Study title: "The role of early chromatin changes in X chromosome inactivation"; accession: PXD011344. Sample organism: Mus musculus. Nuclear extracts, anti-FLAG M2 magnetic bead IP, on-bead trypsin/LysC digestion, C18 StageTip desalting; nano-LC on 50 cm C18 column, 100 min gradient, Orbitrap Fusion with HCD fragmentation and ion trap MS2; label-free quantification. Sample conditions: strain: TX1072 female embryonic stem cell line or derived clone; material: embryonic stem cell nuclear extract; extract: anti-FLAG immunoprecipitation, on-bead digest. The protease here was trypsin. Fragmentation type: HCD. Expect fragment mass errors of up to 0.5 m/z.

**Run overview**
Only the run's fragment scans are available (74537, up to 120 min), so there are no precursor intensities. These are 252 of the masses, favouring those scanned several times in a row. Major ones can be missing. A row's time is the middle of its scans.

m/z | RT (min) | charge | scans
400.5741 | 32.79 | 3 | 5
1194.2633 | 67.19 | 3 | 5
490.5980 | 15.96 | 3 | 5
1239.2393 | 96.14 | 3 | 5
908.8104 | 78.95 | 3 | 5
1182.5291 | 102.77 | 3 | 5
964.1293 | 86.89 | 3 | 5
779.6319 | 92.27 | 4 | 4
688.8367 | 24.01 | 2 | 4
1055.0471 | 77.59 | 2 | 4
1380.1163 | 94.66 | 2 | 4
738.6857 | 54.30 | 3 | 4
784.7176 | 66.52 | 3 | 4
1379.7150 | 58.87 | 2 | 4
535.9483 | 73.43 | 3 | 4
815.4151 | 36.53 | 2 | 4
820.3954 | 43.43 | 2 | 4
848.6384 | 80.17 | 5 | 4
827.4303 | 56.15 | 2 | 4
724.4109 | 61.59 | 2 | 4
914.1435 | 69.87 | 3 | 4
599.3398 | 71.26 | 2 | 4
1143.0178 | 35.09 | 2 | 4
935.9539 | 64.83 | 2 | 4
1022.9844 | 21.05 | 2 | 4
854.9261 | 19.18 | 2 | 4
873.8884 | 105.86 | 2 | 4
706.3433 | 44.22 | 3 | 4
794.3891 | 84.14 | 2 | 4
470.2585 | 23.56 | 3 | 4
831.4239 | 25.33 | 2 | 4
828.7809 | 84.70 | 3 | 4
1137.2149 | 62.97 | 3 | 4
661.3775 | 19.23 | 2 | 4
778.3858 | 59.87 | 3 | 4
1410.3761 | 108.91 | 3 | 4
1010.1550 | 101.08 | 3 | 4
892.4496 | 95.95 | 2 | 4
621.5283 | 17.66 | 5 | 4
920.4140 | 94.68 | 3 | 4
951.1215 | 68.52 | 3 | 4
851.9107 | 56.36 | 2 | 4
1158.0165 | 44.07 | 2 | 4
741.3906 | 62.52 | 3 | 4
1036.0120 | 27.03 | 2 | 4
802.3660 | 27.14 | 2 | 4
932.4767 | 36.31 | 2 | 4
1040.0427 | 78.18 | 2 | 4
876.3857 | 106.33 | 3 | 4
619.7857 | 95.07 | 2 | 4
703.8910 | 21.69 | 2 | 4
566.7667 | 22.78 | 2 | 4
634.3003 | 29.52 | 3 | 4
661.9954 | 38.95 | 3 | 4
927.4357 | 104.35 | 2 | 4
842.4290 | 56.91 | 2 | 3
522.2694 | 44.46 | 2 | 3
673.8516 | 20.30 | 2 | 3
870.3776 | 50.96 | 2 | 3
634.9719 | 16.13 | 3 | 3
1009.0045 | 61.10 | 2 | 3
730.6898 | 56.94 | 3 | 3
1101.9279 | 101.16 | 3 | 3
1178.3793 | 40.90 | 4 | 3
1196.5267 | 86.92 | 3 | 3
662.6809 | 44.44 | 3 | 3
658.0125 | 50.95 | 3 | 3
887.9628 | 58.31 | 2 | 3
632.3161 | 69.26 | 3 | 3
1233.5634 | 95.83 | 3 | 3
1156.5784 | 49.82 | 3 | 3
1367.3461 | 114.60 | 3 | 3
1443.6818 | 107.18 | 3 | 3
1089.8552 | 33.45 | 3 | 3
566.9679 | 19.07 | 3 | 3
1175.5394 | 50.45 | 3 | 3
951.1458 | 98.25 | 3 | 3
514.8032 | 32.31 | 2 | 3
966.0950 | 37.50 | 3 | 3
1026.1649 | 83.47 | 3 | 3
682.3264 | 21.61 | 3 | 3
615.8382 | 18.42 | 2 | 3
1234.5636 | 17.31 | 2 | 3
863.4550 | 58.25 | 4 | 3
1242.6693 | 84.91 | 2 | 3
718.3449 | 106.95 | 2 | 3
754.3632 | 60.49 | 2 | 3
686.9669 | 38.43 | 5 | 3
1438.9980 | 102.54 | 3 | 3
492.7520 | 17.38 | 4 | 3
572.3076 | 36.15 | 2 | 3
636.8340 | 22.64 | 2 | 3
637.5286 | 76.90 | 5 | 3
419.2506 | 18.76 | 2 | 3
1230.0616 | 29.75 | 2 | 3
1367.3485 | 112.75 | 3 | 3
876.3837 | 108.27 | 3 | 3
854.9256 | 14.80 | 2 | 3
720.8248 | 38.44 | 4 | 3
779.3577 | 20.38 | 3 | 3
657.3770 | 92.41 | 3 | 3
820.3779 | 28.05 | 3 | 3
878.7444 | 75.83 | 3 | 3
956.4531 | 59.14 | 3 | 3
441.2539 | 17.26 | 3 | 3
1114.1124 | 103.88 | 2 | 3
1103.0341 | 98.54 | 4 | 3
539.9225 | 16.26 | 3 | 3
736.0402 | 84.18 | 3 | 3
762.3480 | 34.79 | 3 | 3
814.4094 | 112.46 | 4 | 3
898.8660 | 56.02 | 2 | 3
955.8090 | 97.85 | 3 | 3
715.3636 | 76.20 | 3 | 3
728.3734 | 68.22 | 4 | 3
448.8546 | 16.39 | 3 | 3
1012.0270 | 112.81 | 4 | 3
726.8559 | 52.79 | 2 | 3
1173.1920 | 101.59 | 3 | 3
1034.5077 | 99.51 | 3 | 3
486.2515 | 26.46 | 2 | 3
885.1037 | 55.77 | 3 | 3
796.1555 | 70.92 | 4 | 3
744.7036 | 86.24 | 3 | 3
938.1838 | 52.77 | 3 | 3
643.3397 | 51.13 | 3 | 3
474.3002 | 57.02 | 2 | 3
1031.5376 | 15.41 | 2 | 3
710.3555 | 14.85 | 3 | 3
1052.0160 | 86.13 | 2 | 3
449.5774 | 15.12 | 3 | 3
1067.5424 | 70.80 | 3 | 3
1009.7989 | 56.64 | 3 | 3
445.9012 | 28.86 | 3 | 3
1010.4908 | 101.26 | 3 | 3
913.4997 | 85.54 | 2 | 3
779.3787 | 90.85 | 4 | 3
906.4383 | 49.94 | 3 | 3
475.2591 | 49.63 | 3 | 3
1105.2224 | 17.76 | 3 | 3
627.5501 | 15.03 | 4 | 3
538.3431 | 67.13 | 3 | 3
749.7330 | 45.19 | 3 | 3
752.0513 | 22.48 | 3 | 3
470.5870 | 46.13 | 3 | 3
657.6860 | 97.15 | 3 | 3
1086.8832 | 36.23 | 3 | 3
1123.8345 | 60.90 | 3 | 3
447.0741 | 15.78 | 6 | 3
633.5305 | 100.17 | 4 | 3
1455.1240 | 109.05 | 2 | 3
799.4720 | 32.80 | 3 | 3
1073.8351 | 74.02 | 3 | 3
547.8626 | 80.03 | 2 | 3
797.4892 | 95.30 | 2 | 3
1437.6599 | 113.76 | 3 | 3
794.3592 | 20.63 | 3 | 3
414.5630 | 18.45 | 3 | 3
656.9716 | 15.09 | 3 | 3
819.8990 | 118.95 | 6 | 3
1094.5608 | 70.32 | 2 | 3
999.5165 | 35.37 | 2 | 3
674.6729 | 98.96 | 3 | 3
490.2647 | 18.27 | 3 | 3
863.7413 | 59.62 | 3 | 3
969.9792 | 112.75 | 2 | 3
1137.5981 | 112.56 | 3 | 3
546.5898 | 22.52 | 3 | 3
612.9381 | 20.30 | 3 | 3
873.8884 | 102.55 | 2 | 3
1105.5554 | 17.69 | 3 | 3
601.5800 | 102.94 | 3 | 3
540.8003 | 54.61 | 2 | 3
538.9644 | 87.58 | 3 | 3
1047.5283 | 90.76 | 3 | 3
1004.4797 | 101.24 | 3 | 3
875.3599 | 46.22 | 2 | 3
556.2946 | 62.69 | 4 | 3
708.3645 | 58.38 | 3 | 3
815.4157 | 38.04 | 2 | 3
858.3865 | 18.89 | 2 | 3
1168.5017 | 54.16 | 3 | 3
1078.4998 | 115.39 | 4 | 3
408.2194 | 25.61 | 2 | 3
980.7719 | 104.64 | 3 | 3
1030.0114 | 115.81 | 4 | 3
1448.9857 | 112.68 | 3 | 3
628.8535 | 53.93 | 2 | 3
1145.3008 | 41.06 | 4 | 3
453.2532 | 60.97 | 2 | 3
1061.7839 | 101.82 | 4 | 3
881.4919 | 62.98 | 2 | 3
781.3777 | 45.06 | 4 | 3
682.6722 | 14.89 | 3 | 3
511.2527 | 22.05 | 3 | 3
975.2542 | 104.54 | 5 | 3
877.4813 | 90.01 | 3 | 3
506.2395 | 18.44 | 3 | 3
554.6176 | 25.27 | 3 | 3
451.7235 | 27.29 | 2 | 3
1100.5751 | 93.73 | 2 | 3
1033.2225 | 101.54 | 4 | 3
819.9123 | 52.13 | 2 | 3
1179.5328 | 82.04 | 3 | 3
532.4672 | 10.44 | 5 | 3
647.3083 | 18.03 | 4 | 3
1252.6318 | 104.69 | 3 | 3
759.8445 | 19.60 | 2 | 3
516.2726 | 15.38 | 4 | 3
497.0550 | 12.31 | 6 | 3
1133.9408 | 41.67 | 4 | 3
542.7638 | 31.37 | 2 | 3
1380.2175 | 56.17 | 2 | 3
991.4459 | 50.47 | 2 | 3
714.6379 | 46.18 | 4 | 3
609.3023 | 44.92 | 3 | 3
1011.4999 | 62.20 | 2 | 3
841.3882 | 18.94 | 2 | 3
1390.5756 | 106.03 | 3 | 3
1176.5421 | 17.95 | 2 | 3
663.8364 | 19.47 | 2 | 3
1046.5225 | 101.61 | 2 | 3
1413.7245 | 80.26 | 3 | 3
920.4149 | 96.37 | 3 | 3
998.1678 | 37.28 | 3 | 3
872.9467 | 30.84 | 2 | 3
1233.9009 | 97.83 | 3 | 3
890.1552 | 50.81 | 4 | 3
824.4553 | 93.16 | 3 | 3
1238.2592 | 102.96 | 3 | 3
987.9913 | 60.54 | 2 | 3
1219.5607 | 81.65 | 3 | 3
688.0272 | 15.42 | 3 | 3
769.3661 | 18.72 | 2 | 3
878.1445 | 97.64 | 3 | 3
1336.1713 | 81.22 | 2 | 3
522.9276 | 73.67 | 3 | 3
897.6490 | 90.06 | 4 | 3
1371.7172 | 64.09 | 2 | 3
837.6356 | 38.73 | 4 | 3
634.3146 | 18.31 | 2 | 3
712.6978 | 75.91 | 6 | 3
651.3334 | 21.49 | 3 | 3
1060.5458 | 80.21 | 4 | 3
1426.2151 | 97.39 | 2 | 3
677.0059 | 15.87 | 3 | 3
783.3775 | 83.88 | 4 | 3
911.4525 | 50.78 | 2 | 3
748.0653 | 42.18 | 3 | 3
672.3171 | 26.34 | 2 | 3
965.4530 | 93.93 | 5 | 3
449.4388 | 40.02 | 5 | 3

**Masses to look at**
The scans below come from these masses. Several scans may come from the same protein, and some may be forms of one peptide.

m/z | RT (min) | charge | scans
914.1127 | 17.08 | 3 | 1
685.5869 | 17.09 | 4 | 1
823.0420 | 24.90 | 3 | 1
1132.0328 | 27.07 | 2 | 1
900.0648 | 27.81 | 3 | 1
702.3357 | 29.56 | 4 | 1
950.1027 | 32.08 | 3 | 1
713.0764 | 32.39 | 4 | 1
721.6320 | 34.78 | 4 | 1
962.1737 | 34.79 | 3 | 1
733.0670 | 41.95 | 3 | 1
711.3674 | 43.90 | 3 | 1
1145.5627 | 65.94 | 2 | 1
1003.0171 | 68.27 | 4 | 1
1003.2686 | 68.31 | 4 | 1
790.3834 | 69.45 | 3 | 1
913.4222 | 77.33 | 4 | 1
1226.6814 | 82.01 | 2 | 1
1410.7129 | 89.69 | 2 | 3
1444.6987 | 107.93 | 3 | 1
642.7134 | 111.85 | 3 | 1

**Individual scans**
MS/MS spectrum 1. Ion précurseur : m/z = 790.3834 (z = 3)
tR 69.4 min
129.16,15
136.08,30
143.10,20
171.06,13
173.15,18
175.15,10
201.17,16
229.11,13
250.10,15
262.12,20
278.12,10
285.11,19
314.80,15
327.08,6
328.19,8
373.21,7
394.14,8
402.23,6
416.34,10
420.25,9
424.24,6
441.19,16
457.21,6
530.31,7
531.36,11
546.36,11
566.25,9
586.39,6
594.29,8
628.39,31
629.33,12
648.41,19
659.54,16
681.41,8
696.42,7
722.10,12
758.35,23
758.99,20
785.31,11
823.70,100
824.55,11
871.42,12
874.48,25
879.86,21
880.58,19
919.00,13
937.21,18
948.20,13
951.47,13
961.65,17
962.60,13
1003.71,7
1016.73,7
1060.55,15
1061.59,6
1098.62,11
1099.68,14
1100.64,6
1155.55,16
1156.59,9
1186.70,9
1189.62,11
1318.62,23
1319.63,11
Putative IDs:
* GLNYYLPMVEEGEPEPKFEK (0.99)
From: Spectrin alpha chain, erythrocytic 1 (Spta1, P08032)
Fragment assignments: 129.16: y1-H2O, 136.08: imm Y, 143.10: a2, 171.06: b2, 285.11: b3, 420.25: a4, 586.39: y10-H2O²⁺, 594.29: b5-NH3, 648.41: y5, 696.42: a6, 823.70: y14²⁺, 874.48: y7, 879.86: y15²⁺, 961.65: y16²⁺, 1003.71: y8, 1060.55: y9, 1061.59: y9 iso1, 1189.62: y10, 1318.62: y11, 1319.63: y11 iso1

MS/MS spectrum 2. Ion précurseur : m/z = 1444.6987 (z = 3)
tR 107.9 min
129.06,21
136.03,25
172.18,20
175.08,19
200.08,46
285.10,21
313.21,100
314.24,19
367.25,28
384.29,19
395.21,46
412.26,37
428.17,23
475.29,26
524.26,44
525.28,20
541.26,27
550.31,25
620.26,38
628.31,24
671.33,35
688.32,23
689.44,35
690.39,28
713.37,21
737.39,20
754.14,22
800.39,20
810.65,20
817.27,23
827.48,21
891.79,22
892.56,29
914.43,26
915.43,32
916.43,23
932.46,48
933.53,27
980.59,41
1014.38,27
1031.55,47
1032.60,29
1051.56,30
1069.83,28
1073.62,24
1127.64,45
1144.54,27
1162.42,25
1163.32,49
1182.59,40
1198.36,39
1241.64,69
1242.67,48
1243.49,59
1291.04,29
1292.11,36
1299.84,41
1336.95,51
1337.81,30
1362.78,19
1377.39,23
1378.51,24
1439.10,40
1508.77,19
Putative IDs:
* QALVEFEDVLGACNAVNYAADNQIYIAGHPAFVNYSTSQK picked at isotope +1 (0.70)
* QALVEFEDVLGACNAVNYAADNQ[+0.9840]IYIAGHPAFVNYSTSQK (0.05)
* QALVEFEDVLGACNAVNYAADN[+0.9840]QIYIAGHPAFVNYSTSQK (0.05)
From: Heterogeneous nuclear ribonucleoprotein L (Hnrnpl, Q8R081)
Fragment assignments for the first candidate: 129.06: y1-H2O or y2-H2O²⁺, 136.03: imm Y, 172.18: a2, 200.08: b2, 313.21: b3, 384.29: a4, 395.21: b4-NH3, 412.26: b4, 524.26: b5-NH3, 525.28: b5-NH3 iso1, 541.26: b5, 550.31: y5, 671.33: b6-NH3, 688.32: b6, 713.37: y6, 754.14: y14²⁺, 800.39: b7-NH3, 810.65: y15²⁺, 827.48: y7, 891.79: y24³⁺ or y16²⁺, 914.43: b8-H2O, 915.43: b8-NH3, 916.43: b8-NH3 iso1, 932.46: b8, 933.53: b8 iso1, 1031.55: b9, 1032.60: b9 iso1, 1069.83: y19²⁺, 1073.62: y9, 1144.54: y10, 1162.42: y21²⁺, 1198.36: y22²⁺, 1241.64: y11, 1242.67: y11 iso1, 1336.95: y24²⁺

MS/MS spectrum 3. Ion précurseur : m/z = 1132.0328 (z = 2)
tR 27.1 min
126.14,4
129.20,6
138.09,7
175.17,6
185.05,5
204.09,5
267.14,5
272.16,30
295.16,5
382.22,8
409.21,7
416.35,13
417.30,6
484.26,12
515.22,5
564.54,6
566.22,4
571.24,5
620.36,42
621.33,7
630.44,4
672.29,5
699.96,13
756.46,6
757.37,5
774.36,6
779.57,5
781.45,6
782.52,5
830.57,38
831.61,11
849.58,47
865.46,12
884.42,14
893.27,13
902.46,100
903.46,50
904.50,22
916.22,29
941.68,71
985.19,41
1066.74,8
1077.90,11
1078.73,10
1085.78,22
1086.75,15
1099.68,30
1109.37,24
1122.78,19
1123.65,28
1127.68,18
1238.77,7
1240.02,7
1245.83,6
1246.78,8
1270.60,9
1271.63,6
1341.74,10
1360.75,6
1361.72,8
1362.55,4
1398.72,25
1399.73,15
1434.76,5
Putative IDs:
* MYSPSPSDGPASQQPLPNHPR (0.99)
From: Protein transport protein Sec16A (Sec16a, E9QAT4)
Fragment assignments: 175.17: y1, 267.14: a2, 272.16: y2, 295.16: b2, 382.22: b3, 409.21: y3, 566.22: b5, 620.36: y5, 621.33: y5 iso1, 699.96: y13²⁺, 830.57: y7, 831.61: y7 iso1, 849.58: y16²⁺, 865.46: b8, 893.27: y17²⁺, 941.68: y18²⁺, 985.19: y19²⁺, 1066.74: y20²⁺, 1341.74: y12, 1398.72: y13, 1399.73: y13 iso1

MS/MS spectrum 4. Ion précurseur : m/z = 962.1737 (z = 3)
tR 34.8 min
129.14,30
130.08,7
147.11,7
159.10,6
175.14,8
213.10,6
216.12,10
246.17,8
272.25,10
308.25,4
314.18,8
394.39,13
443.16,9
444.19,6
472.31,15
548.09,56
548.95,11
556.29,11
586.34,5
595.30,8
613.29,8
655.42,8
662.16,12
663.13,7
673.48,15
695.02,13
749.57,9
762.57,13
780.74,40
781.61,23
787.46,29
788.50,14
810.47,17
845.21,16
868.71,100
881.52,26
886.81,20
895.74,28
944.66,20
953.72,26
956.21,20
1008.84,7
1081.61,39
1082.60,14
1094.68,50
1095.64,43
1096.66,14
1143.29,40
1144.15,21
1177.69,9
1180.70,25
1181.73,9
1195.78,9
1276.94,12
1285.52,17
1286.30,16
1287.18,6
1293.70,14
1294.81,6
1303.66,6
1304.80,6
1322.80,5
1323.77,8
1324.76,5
Putative IDs:
* VSKPSQLQAHTPASQQTPPLPPYASPR picked at isotope +1 (0.35)
* VSKPSQLQAHTPASQ[+0.9840]QTPPLPPYASPR (0.30)
* VSKPSQLQAHTPASQQ[+0.9840]TPPLPPYASPR (0.15)
From: Paired amphipathic helix protein Sin3a (Sin3a, Q60520)
Fragment assignments for the first candidate: 159.10: a2, 175.14: y1, 272.25: y2, 314.18: b6²⁺, 394.39: b4-H2O or y7²⁺, 548.09: y10²⁺, 673.48: b13²⁺ or y6-NH3, 780.74: b15²⁺, 787.46: y7, 788.50: y7 iso1, 845.21: b16²⁺ or y16-H2O²⁺, 868.71: b8, 895.74: b17²⁺ or y17-H2O²⁺, 956.21: prec-H2O³⁺, 1008.84: y19²⁺, 1094.68: y10, 1095.64: y10 iso1, 1177.69: b11, 1195.78: y11, 1285.52: y24²⁺, 1323.77: y12, 1324.76: y12 iso1

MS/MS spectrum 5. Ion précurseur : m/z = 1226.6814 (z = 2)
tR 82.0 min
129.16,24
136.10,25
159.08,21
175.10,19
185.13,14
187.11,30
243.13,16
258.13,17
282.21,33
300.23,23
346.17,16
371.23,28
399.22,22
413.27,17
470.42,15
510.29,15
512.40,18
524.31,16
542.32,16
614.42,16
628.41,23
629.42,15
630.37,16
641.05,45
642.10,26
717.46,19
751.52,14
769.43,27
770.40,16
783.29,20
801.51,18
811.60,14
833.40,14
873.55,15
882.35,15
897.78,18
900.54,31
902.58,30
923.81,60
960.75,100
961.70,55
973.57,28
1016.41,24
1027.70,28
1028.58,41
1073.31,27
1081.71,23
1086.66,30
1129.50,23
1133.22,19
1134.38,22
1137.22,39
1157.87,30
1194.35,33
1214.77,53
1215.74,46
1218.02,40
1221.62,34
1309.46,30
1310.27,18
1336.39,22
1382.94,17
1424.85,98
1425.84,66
Putative IDs:
* VSLVLEQMQPLGALAGQAELTRK (0.99)
From: Isoform 2 of Cingulin (Cgn, P59242-2)
Fragment assignments: 129.16: y1-H2O, 159.08: a2, 187.11: b2, 282.21: b3-H2O, 300.23: b3, 371.23: a4, 399.22: b4, 512.40: b5, 628.41: y5-H2O, 717.46: y6, 751.52: b7-H2O, 769.43: b7, 770.40: b7 iso1, 900.54: b8, 902.58: y8, 973.57: y9, 1027.70: y19²⁺, 1028.58: b9, 1086.66: y10, 1157.87: y11, 1214.77: y12, 1215.74: y12 iso1, 1218.02: prec-H2O²⁺, 1424.85: y14, 1425.84: y14 iso1

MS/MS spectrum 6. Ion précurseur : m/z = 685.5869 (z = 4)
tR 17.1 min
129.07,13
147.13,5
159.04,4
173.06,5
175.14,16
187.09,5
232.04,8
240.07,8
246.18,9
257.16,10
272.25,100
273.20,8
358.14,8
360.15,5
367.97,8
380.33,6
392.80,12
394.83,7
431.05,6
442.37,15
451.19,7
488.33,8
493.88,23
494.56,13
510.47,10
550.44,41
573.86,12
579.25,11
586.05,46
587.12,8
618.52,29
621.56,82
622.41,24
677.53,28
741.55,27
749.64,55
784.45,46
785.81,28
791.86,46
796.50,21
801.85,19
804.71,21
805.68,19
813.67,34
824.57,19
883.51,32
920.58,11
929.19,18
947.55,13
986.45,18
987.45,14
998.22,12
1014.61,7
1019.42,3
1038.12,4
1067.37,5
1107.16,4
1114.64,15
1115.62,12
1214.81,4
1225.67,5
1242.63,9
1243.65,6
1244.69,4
Putative IDs:
* ALRDQAEVCQQQQAAPVDEAGREAR (0.90)
From: Spectrin alpha chain, erythrocytic 1 (Spta1, P08032)
Fragment assignments: 175.14: y1, 246.18: y2, 358.14: y3-NH3, 392.80: b7²⁺, 394.83: y7²⁺, 442.37: b8²⁺, 493.88: b9²⁺, 550.44: y10²⁺, 586.05: y11²⁺, 621.56: y12²⁺, 749.64: y14²⁺, 784.45: b7, 785.81: b14²⁺, 813.67: y15²⁺, 883.51: b8, 929.19: y17²⁺, 986.45: b9, 987.45: b9 iso1, 1114.64: b10, 1115.62: b10 iso1, 1225.67: b11-NH3, 1242.63: b11, 1243.65: b11 iso1

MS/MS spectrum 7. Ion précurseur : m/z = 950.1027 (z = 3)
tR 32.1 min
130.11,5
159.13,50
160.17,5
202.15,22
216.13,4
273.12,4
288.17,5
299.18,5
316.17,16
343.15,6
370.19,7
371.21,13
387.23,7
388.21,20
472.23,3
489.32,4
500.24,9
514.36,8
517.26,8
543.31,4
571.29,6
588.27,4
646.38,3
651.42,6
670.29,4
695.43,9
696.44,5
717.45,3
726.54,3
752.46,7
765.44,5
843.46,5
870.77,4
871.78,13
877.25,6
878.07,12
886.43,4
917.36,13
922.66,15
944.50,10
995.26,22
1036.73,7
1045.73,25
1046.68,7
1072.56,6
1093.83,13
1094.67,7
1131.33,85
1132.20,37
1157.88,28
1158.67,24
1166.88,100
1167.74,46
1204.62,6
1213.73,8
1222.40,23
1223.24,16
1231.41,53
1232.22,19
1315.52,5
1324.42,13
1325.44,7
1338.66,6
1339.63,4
Putative IDs:
* SNWEAGNTFTCSVLHEGLHNHHTEK (0.99)
From: Ig gamma-1 chain C region, membrane-bound form (Ighg1, P01869)
Fragment assignments: 130.11: y1-NH3, 159.13: imm W, 202.15: b2, 370.19: b3-H2O, 371.21: b3-NH3, 388.21: b3, 500.24: b4-NH3, 514.36: y4, 517.26: b4, 571.29: b5-NH3, 588.27: b5, 651.42: y5, 695.43: b19³⁺, 717.45: y12-H2O²⁺, 726.54: y12²⁺, 765.44: y6, 843.46: b8-NH3, 870.77: y15²⁺, 917.36: b17²⁺, 944.50: prec-H2O³⁺, 995.26: y17²⁺, 1045.73: y18²⁺, 1072.56: y9, 1093.83: y19-H2O²⁺ or y19-NH3²⁺, 1131.33: y20²⁺, 1157.88: y21-H2O²⁺ or y21-NH3²⁺, 1166.88: y21²⁺, 1222.40: y22-H2O²⁺ or y22-NH3²⁺, 1231.41: y22²⁺, 1324.42: y23²⁺, 1338.66: y11, 1339.63: y11 iso1

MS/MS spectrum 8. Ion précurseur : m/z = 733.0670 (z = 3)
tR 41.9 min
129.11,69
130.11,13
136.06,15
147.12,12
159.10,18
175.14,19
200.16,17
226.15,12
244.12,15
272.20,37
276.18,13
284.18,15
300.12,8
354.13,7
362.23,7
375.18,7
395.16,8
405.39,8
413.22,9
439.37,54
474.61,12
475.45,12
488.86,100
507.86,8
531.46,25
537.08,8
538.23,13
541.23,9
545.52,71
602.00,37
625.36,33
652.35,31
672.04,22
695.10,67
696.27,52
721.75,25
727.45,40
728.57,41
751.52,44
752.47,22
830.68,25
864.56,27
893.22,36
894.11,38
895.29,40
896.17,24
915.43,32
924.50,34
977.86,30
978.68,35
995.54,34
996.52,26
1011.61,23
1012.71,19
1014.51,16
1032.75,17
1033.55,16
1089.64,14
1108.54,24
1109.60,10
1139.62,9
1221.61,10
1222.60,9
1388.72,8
Putative IDs:
* NLLNRHEVILADIASHEPR (0.99)
From: Spectrin alpha chain, erythrocytic 1 (Spta1, P08032)
Fragment assignments: 175.14: y1, 200.16: a2, 272.20: y2, 375.18: b6²⁺, 405.39: y7²⁺, 439.37: b7²⁺, 488.86: b8²⁺, 538.23: y4, 545.52: b9²⁺, 602.00: b10²⁺, 625.36: y5, 695.10: b12²⁺, 727.45: prec-H2O³⁺, 751.52: b13²⁺, 830.68: b15²⁺, 924.50: y8, 995.54: y9, 996.52: y9 iso1, 1089.64: b9, 1108.54: y10, 1109.60: y10 iso1, 1221.61: y11, 1222.60: y11 iso1, 1388.72: b12

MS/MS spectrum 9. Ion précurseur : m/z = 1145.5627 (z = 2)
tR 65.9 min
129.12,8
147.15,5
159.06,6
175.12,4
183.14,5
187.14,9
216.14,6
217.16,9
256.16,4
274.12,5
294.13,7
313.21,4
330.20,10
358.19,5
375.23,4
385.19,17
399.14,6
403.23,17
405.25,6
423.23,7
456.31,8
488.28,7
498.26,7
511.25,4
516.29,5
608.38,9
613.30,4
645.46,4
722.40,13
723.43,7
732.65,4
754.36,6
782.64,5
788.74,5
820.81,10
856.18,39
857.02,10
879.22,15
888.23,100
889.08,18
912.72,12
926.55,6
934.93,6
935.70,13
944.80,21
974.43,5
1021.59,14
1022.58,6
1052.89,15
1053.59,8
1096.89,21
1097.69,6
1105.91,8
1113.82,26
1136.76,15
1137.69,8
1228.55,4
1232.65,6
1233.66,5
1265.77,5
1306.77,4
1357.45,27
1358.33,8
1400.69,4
Putative IDs:
* SVSELPIM[+31.9898]HQDWLNGKEFK (0.85)
From: Ig gamma-1 chain C region, membrane-bound form (Ighg1, P01869)
Fragment assignments: 129.12: y1-H2O, 147.15: y1, 187.14: b2, 256.16: b3-H2O, 274.12: b3, 294.13: y2, 375.23: a4, 385.19: b4-H2O, 403.23: b4, 405.25: y3-H2O, 423.23: y3, 488.28: a5, 498.26: b5-H2O, 516.29: b5, 608.38: y5, 613.30: b6, 722.40: y6, 723.43: y6 iso1, 879.22: y14-H2O²⁺, 888.23: y14²⁺, 935.70: y15-H2O²⁺, 944.80: y15²⁺, 1021.59: y8, 1022.58: y8 iso1, 1052.89: y17²⁺, 1136.76: prec-H2O²⁺

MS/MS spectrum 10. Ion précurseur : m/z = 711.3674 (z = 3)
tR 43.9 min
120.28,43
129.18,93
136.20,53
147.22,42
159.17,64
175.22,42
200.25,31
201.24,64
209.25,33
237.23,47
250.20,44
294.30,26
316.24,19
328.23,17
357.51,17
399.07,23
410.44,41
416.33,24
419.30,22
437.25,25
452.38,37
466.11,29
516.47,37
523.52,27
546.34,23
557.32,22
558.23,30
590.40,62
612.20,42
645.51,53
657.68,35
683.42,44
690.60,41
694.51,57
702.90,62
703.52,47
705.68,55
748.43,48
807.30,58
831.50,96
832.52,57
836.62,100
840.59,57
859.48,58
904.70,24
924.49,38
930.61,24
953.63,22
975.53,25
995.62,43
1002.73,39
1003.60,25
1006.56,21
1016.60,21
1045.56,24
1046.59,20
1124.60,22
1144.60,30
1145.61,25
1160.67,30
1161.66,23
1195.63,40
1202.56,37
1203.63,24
Putative IDs:
* KTENTGVELDDVWELQKK (0.99)
From: Spectrin alpha chain, erythrocytic 1 (Spta1, P08032)
Fragment assignments: 129.18: y1-H2O, 147.22: y1, 159.17: imm W, 237.23: b4²⁺, 316.24: b6²⁺, 416.33: y6²⁺, 466.11: y7²⁺, 516.47: y4, 523.52: y8²⁺, 546.34: a5, 557.32: b5-NH3, 645.51: y5, 705.68: prec-H2O³⁺, 831.50: y6, 832.52: y6 iso1, 859.48: b8, 930.61: y7, 1002.73: y17²⁺, 1045.56: y8, 1160.67: y9, 1161.66: y9 iso1, 1202.56: b11, 1203.63: b11 iso1

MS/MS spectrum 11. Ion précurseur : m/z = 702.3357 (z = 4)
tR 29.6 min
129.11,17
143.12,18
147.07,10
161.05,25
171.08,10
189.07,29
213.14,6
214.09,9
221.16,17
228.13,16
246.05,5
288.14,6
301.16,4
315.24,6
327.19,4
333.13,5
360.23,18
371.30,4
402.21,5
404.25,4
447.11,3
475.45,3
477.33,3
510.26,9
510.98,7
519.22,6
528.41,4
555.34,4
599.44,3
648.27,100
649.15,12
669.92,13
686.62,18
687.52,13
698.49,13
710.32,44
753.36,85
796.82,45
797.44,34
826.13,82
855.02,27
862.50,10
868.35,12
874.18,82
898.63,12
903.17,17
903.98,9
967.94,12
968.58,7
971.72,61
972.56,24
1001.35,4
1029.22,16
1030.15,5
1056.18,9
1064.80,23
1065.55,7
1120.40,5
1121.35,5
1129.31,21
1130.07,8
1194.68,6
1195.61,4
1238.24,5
Putative IDs: none found

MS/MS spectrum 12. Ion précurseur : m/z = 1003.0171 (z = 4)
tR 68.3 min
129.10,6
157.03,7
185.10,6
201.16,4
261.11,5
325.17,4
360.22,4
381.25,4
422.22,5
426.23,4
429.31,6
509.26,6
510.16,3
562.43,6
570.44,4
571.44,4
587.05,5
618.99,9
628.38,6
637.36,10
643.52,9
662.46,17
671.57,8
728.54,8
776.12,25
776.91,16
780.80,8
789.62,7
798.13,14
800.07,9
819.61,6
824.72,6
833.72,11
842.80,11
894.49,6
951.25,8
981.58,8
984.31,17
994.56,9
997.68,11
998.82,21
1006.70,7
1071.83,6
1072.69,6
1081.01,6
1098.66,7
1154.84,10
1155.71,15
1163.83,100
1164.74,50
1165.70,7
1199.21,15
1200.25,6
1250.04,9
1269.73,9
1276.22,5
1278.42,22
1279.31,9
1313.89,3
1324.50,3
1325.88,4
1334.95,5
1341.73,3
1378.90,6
Putative IDs:
* SPPVQPHTPVTISLGTAPSLQNNQPVEFNHAINYVNK (0.90)
From: Paired amphipathic helix protein Sin3a (Sin3a, Q60520)
Fragment assignments: 129.10: y1-H2O, 157.03: a2, 185.10: b2, 261.11: y2, 360.22: y3, 381.25: b4, 509.26: b5, 571.44: b11²⁺, 637.36: y5, 662.46: b13-H2O²⁺, 671.57: b13²⁺, 776.12: y20³⁺, 798.13: b16-H2O²⁺, 800.07: y21³⁺, 833.72: y22³⁺ or b17-H2O²⁺, 842.80: b17²⁺, 998.82: prec-H2O⁴⁺, 1071.83: y18²⁺, 1154.84: y20-H2O²⁺, 1163.83: y20²⁺, 1199.21: y21²⁺, 1250.04: y22²⁺, 1278.42: y23²⁺, 1334.95: y24²⁺, 1341.73: b13

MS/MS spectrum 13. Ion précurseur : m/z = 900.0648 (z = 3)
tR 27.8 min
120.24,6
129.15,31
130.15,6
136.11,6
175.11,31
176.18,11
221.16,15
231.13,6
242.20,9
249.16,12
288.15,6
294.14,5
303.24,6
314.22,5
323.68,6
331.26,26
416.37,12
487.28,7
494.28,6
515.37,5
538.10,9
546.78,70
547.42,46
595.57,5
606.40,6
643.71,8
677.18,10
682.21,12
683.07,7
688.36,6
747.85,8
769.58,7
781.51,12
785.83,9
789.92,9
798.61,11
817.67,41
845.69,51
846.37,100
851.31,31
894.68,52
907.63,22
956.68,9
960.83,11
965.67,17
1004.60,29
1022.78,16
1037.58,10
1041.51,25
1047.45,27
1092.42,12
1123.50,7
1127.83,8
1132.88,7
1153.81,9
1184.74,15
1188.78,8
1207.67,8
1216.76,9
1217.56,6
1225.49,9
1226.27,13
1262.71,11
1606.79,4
Putative IDs:
* FTGSFDDDAEIHRDPYGEEADRR (0.99)
From: Protein transport protein Sec16A (Sec16a, E9QAT4)
Fragment assignments: 136.11: imm Y, 175.11: y1, 221.16: a2, 231.13: b2-H2O, 249.16: b2, 288.15: b3-H2O, 314.22: y2-NH3, 323.68: y5²⁺, 331.26: y2, 546.78: y9²⁺, 643.71: y16³⁺, 682.21: y11²⁺ or y17³⁺, 769.58: y19³⁺, 798.61: y20³⁺ or y13-H2O²⁺, 817.67: y21³⁺, 851.31: y22³⁺, 907.63: y15²⁺, 1022.78: y17²⁺, 1092.42: y9, 1153.81: y19²⁺, 1184.74: b21²⁺, 1207.67: y10, 1216.76: y21-H2O²⁺, 1225.49: y21²⁺, 1262.71: b22²⁺, 1606.79: b14

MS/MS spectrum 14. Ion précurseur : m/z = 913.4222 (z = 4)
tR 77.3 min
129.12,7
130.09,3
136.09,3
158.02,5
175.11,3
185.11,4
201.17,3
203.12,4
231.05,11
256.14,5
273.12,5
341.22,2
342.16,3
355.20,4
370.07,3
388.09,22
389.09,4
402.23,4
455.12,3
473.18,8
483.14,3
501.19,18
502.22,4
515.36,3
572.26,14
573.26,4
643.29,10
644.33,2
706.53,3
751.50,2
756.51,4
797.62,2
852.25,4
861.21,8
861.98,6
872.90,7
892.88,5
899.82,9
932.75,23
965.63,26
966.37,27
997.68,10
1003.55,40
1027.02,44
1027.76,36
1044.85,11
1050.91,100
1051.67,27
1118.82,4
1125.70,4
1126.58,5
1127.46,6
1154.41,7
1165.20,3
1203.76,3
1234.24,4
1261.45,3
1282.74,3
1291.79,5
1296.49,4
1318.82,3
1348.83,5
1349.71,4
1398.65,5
Putative IDs: no confident match

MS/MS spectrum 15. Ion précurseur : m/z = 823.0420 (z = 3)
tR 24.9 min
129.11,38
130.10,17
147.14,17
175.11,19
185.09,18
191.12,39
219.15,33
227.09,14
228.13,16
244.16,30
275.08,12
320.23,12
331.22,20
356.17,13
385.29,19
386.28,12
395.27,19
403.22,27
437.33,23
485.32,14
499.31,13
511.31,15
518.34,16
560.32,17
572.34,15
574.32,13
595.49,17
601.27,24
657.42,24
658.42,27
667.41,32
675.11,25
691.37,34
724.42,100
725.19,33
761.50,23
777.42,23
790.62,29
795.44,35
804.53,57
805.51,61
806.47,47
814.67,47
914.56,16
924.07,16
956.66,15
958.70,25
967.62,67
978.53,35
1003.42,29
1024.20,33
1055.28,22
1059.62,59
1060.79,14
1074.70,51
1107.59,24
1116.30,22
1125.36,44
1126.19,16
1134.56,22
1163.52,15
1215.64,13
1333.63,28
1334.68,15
Putative IDs:
* AFTTISSSHSDPEETADTSTASPK (0.99)
From: Coiled-coil domain-containing protein 66 (Ccdc66, Q6NS45)
Fragment assignments: 129.11: y1-H2O, 147.14: y1, 191.12: a2, 219.15: b2, 244.16: y2, 320.23: b3, 331.22: y3, 385.29: y4-NH3, 403.22: b4-H2O, 485.32: y5-H2O, 572.34: y6-H2O, 658.42: y13-H2O²⁺, 667.41: y13²⁺, 691.37: y7, 777.42: b8-H2O, 795.44: b8, 806.47: y8, 914.56: b9-H2O, 924.07: y18²⁺, 967.62: y19²⁺, 978.53: y10, 1024.20: y20²⁺, 1074.70: y21²⁺, 1107.59: y11, 1125.36: y22²⁺, 1134.56: b11, 1333.63: y13, 1334.68: y13 iso1

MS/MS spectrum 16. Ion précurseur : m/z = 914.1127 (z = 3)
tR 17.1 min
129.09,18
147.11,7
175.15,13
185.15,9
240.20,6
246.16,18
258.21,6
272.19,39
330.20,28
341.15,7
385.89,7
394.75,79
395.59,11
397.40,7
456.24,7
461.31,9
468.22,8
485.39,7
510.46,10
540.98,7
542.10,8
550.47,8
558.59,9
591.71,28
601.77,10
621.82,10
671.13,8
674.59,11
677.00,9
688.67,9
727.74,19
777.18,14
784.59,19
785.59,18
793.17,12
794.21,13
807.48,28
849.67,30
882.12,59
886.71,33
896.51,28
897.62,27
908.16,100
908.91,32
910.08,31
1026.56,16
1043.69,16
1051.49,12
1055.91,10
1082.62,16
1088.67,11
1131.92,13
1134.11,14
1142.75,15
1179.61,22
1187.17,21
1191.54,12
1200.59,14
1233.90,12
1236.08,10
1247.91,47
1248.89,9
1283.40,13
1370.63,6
Putative IDs:
* ALRDQAEVCQQQQAAPVDEAGREAR picked at isotope +1 (0.85)
From: Spectrin alpha chain, erythrocytic 1 (Spta1, P08032)
Fragment assignments: 175.15: y1, 185.15: b2, 246.16: y2, 330.20: y6²⁺, 341.15: b3, 394.75: y7²⁺, 456.24: b4, 550.47: y10²⁺, 784.59: b7, 908.16: prec-H2O³⁺, 1142.75: y21²⁺, 1247.91: b23²⁺, 1283.40: b24²⁺, 1370.63: b12

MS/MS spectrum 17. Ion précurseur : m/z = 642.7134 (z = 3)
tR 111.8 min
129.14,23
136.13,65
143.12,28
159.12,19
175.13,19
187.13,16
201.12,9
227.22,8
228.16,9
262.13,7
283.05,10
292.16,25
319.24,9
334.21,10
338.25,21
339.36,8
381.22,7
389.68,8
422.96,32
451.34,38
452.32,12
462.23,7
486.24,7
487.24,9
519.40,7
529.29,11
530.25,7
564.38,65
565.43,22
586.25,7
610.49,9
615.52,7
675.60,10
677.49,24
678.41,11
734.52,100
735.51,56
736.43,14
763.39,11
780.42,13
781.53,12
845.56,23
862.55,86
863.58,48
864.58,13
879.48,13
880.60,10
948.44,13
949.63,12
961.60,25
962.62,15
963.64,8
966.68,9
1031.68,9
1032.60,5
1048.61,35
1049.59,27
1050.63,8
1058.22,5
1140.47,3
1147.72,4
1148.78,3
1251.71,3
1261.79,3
Putative IDs:
* GGLKPLIPTLEKNKSSSR picked at isotope +1 (0.25)
From: Pumilio homolog 3 (Pum3, Q8BKS9), if the peptide is right
Fragment assignments: 175.13: y1, 227.22: b5²⁺, 228.16: b3, 262.13: y2, 338.25: b4-H2O, 564.38: y5, 565.43: y5 iso1, 1048.61: y9, 1049.59: y9 iso1

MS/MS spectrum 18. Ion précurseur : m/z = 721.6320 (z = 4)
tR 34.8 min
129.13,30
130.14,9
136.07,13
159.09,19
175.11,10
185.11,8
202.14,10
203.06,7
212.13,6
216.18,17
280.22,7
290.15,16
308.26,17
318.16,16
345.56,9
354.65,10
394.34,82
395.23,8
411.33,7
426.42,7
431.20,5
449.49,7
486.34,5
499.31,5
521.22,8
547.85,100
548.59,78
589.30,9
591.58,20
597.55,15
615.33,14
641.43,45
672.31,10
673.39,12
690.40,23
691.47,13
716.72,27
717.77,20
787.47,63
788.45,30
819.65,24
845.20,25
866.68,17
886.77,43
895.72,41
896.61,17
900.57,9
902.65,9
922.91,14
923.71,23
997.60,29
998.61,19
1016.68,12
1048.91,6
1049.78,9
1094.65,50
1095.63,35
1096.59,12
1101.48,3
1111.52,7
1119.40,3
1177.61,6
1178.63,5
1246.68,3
Putative IDs:
* VSKPSQLQAHTPASQQTPPLPPYASPR (0.99)
From: Paired amphipathic helix protein Sin3a (Sin3a, Q60520)
Fragment assignments: 136.07: imm Y, 159.09: a2, 175.11: y1, 394.34: y7²⁺ or b4-H2O, 449.49: b13³⁺, 499.31: b5, 521.22: b15³⁺, 547.85: y10²⁺, 589.30: b11²⁺, 597.55: b17³⁺, 672.31: y6-H2O, 673.39: b13²⁺ or y6-NH3, 690.40: y6, 691.47: y6 iso1, 787.47: y7, 788.45: y7 iso1, 845.20: b16²⁺ or y16-H2O²⁺, 886.77: b17-H2O²⁺, 895.72: b17²⁺, 900.57: y8, 997.60: y9, 998.61: y9 iso1, 1094.65: y10, 1095.63: y10 iso1, 1246.68: a12

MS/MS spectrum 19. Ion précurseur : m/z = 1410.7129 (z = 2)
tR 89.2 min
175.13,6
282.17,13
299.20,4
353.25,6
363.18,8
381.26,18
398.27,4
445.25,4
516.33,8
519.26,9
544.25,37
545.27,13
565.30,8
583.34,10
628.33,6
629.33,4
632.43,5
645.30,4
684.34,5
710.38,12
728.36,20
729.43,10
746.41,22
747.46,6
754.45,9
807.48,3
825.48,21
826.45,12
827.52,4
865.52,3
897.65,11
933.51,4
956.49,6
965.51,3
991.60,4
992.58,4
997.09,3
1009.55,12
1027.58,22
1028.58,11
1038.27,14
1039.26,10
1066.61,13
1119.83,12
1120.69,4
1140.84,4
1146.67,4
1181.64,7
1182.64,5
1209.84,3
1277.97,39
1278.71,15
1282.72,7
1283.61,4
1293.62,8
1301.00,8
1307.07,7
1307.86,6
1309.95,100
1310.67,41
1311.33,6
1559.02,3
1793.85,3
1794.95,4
Putative IDs:
* TTPPSVYPLAPGSAAQTN[+0.9840]SM[+15.9949]VTLGCLVK (0.85)
From: Ig gamma-1 chain C region, membrane-bound form (Ighg1, P01869)
Fragment assignments: 175.13: a2, 282.17: b3-H2O, 445.25: y4-NH3, 519.26: y5, 565.30: b6-H2O, 583.34: b6, 632.43: y6, 728.36: b7-H2O, 729.43: b7-H2O iso1, 746.41: b7, 747.46: b7 iso1, 825.48: b8-H2O, 826.45: b8-H2O iso1, 897.65: y18²⁺, 956.49: b9, 1009.55: b10-H2O, 1027.58: b10, 1028.58: b10 iso1, 1038.27: y21²⁺, 1066.61: y10, 1119.83: y22²⁺, 1282.72: y12, 1283.61: y12 iso1, 1309.95: y26²⁺, 1793.85: y18, 1794.95: y18 iso1

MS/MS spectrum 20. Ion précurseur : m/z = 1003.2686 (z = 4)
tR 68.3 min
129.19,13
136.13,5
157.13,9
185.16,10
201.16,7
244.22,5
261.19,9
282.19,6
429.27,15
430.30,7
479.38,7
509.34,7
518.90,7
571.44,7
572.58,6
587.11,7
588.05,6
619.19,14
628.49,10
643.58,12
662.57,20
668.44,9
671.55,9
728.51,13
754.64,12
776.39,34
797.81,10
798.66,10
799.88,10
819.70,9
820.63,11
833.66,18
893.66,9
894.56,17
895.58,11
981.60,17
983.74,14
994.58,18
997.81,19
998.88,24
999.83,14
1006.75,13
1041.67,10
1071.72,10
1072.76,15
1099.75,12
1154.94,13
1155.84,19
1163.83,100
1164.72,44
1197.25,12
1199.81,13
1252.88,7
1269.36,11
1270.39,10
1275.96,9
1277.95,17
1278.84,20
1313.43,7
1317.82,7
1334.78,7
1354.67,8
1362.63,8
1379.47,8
Putative IDs:
* SPPVQPHTPVTISLGTAPSLQNNQPVEFNHAINYVNK picked at isotope +1 (0.55)
* SPPVQPHTPVTISLGTAPSLQNN[+0.9840]QPVEFNHAINYVNK (0.05)
* SPPVQ[+0.9840]PHTPVTISLGTAPSLQNNQPVEFNHAINYVNK (0.05)
* SPPVQPHTPVTISLGTAPSLQNNQ[+0.9840]PVEFNHAINYVNK (0.05)
From: Paired amphipathic helix protein Sin3a (Sin3a, Q60520), if the peptide is right
Fragment assignments for the first candidate: 129.19: y1-H2O, 136.13: imm Y, 157.13: a2, 185.16: b2, 244.22: y2-NH3, 261.19: y2, 282.19: b3, 509.34: b5, 571.44: b11²⁺, 671.55: b13²⁺, 776.39: y20³⁺, 833.66: y22³⁺ or b17-H2O²⁺, 998.88: prec-H2O⁴⁺, 1071.72: y18²⁺, 1072.76: y9, 1163.83: y20²⁺, 1269.36: y23-H2O²⁺, 1275.96: y35³⁺, 1277.95: y23²⁺, 1334.78: y24²⁺

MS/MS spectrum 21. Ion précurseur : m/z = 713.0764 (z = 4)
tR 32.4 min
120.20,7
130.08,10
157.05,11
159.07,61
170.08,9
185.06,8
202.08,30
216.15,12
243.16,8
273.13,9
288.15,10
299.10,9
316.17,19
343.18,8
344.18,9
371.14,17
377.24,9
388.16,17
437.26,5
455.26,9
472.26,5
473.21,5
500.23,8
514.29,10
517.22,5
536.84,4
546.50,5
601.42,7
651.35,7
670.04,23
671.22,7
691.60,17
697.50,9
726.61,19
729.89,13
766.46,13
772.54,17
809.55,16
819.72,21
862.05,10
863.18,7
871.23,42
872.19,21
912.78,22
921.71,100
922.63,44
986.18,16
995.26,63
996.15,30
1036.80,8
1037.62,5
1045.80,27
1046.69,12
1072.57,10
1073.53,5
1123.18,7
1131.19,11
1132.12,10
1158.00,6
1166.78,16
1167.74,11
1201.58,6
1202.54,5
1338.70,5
Putative IDs:
* SNWEAGNTFTCSVLHEGLHNHHTEK picked at isotope +1 (0.70)
* SNWEAGNTFTCSVLHEGLHN[+0.9840]HHTEK (0.15)
From: Ig gamma-1 chain C region, membrane-bound form (Ighg1, P01869)
Fragment assignments for the first candidate: 120.20: imm F, 130.08: y1-NH3, 159.07: imm W, 185.06: b2-NH3, 202.08: b2, 371.14: b3-NH3, 377.24: y3, 388.16: b3, 500.23: b4-NH3, 514.29: y4, 517.22: b4, 536.84: y9²⁺, 601.42: y10²⁺, 651.35: y5, 670.04: y11²⁺, 697.50: y18³⁺, 726.61: y12²⁺, 819.72: y14²⁺, 862.05: y15-H2O²⁺, 871.23: y15²⁺, 921.71: y16²⁺, 986.18: y17-H2O²⁺, 995.26: y17²⁺, 1045.80: y18²⁺, 1072.57: y9, 1073.53: y9 iso1, 1131.19: y20²⁺, 1166.78: y21²⁺, 1201.58: y10, 1202.54: y10 iso1, 1338.70: y11

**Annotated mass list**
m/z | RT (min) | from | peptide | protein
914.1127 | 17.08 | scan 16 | ALRDQAEVCQQQQAAPVDEAGREAR picked at isotope +1 | Spta1
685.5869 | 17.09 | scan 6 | ALRDQAEVCQQQQAAPVDEAGREAR | Spta1
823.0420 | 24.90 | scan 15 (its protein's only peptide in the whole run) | AFTTISSSHSDPEETADTSTASPK | Ccdc66 (rests on one peptide)
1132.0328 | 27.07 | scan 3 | MYSPSPSDGPASQQPLPNHPR | Sec16a
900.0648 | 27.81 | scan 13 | FTGSFDDDAEIHRDPYGEEADRR | Sec16a
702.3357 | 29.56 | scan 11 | unknown | -
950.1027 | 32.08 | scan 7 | SNWEAGNTFTCSVLHEGLHNHHTEK | Ighg1
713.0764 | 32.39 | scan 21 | SNWEAGNTFTCSVLHEGLHNHHTEK picked at isotope +1 (uncertain) | Ighg1
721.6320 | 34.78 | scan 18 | VSKPSQLQAHTPASQQTPPLPPYASPR | Sin3a
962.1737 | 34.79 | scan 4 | VSKPSQLQAHTPASQQTPPLPPYASPR picked at isotope +1 (modification uncertain) | Sin3a
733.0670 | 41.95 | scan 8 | NLLNRHEVILADIASHEPR | Spta1
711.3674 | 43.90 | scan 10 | KTENTGVELDDVWELQKK | Spta1
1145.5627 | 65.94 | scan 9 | SVSELPIM[+31.9898]HQDWLNGKEFK | Ighg1
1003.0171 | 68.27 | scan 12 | SPPVQPHTPVTISLGTAPSLQNNQPVEFNHAINYVNK | Sin3a
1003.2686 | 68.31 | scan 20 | SPPVQPHTPVTISLGTAPSLQNNQPVEFNHAINYVNK picked at isotope +1 (uncertain) | Sin3a, if the peptide is right
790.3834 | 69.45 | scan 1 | GLNYYLPMVEEGEPEPKFEK | Spta1
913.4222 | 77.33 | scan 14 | unknown | -
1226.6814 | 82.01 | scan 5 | VSLVLEQMQPLGALAGQAELTRK | Cgn
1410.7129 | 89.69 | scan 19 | TTPPSVYPLAPGSAAQTN[+0.9840]SM[+15.9949]VTLGCLVK | Ighg1
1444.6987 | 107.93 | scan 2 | QALVEFEDVLGACNAVNYAADNQIYIAGHPAFVNYSTSQK picked at isotope +1 (modification uncertain) | Hnrnpl
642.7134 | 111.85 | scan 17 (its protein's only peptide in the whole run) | GGLKPLIPTLEKNKSSSR picked at isotope +1 (only a guess) | Pum3, if the peptide is right (rests on one peptide)

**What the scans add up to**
- Scans 1, 6, 8, 10 and 16: 4 peptides of Spectrin alpha chain, erythrocytic 1 (Spta1, P08032). These scans cover residues 828-846, 955-979, 1100-1117 and 2298-2317 of its 2415 residues.
- Scans 3 and 13: 2 peptides of Protein transport protein Sec16A (Sec16a, E9QAT4). These scans cover residues 1026-1046 and 1339-1361 of its 2357 residues.
- Scans 4, 12 and 18: 2 peptides of Paired amphipathic helix protein Sin3a (Sin3a, Q60520). These scans cover residues 250-313 of its 1274 residues. Scan 20 may belong here too.
- Scans 7, 9, 19 and 21: 3 peptides of Ig gamma-1 chain C region, membrane-bound form (Ighg1, P01869). These scans cover residues 3-30, 179-197 and 292-316 of its 393 residues.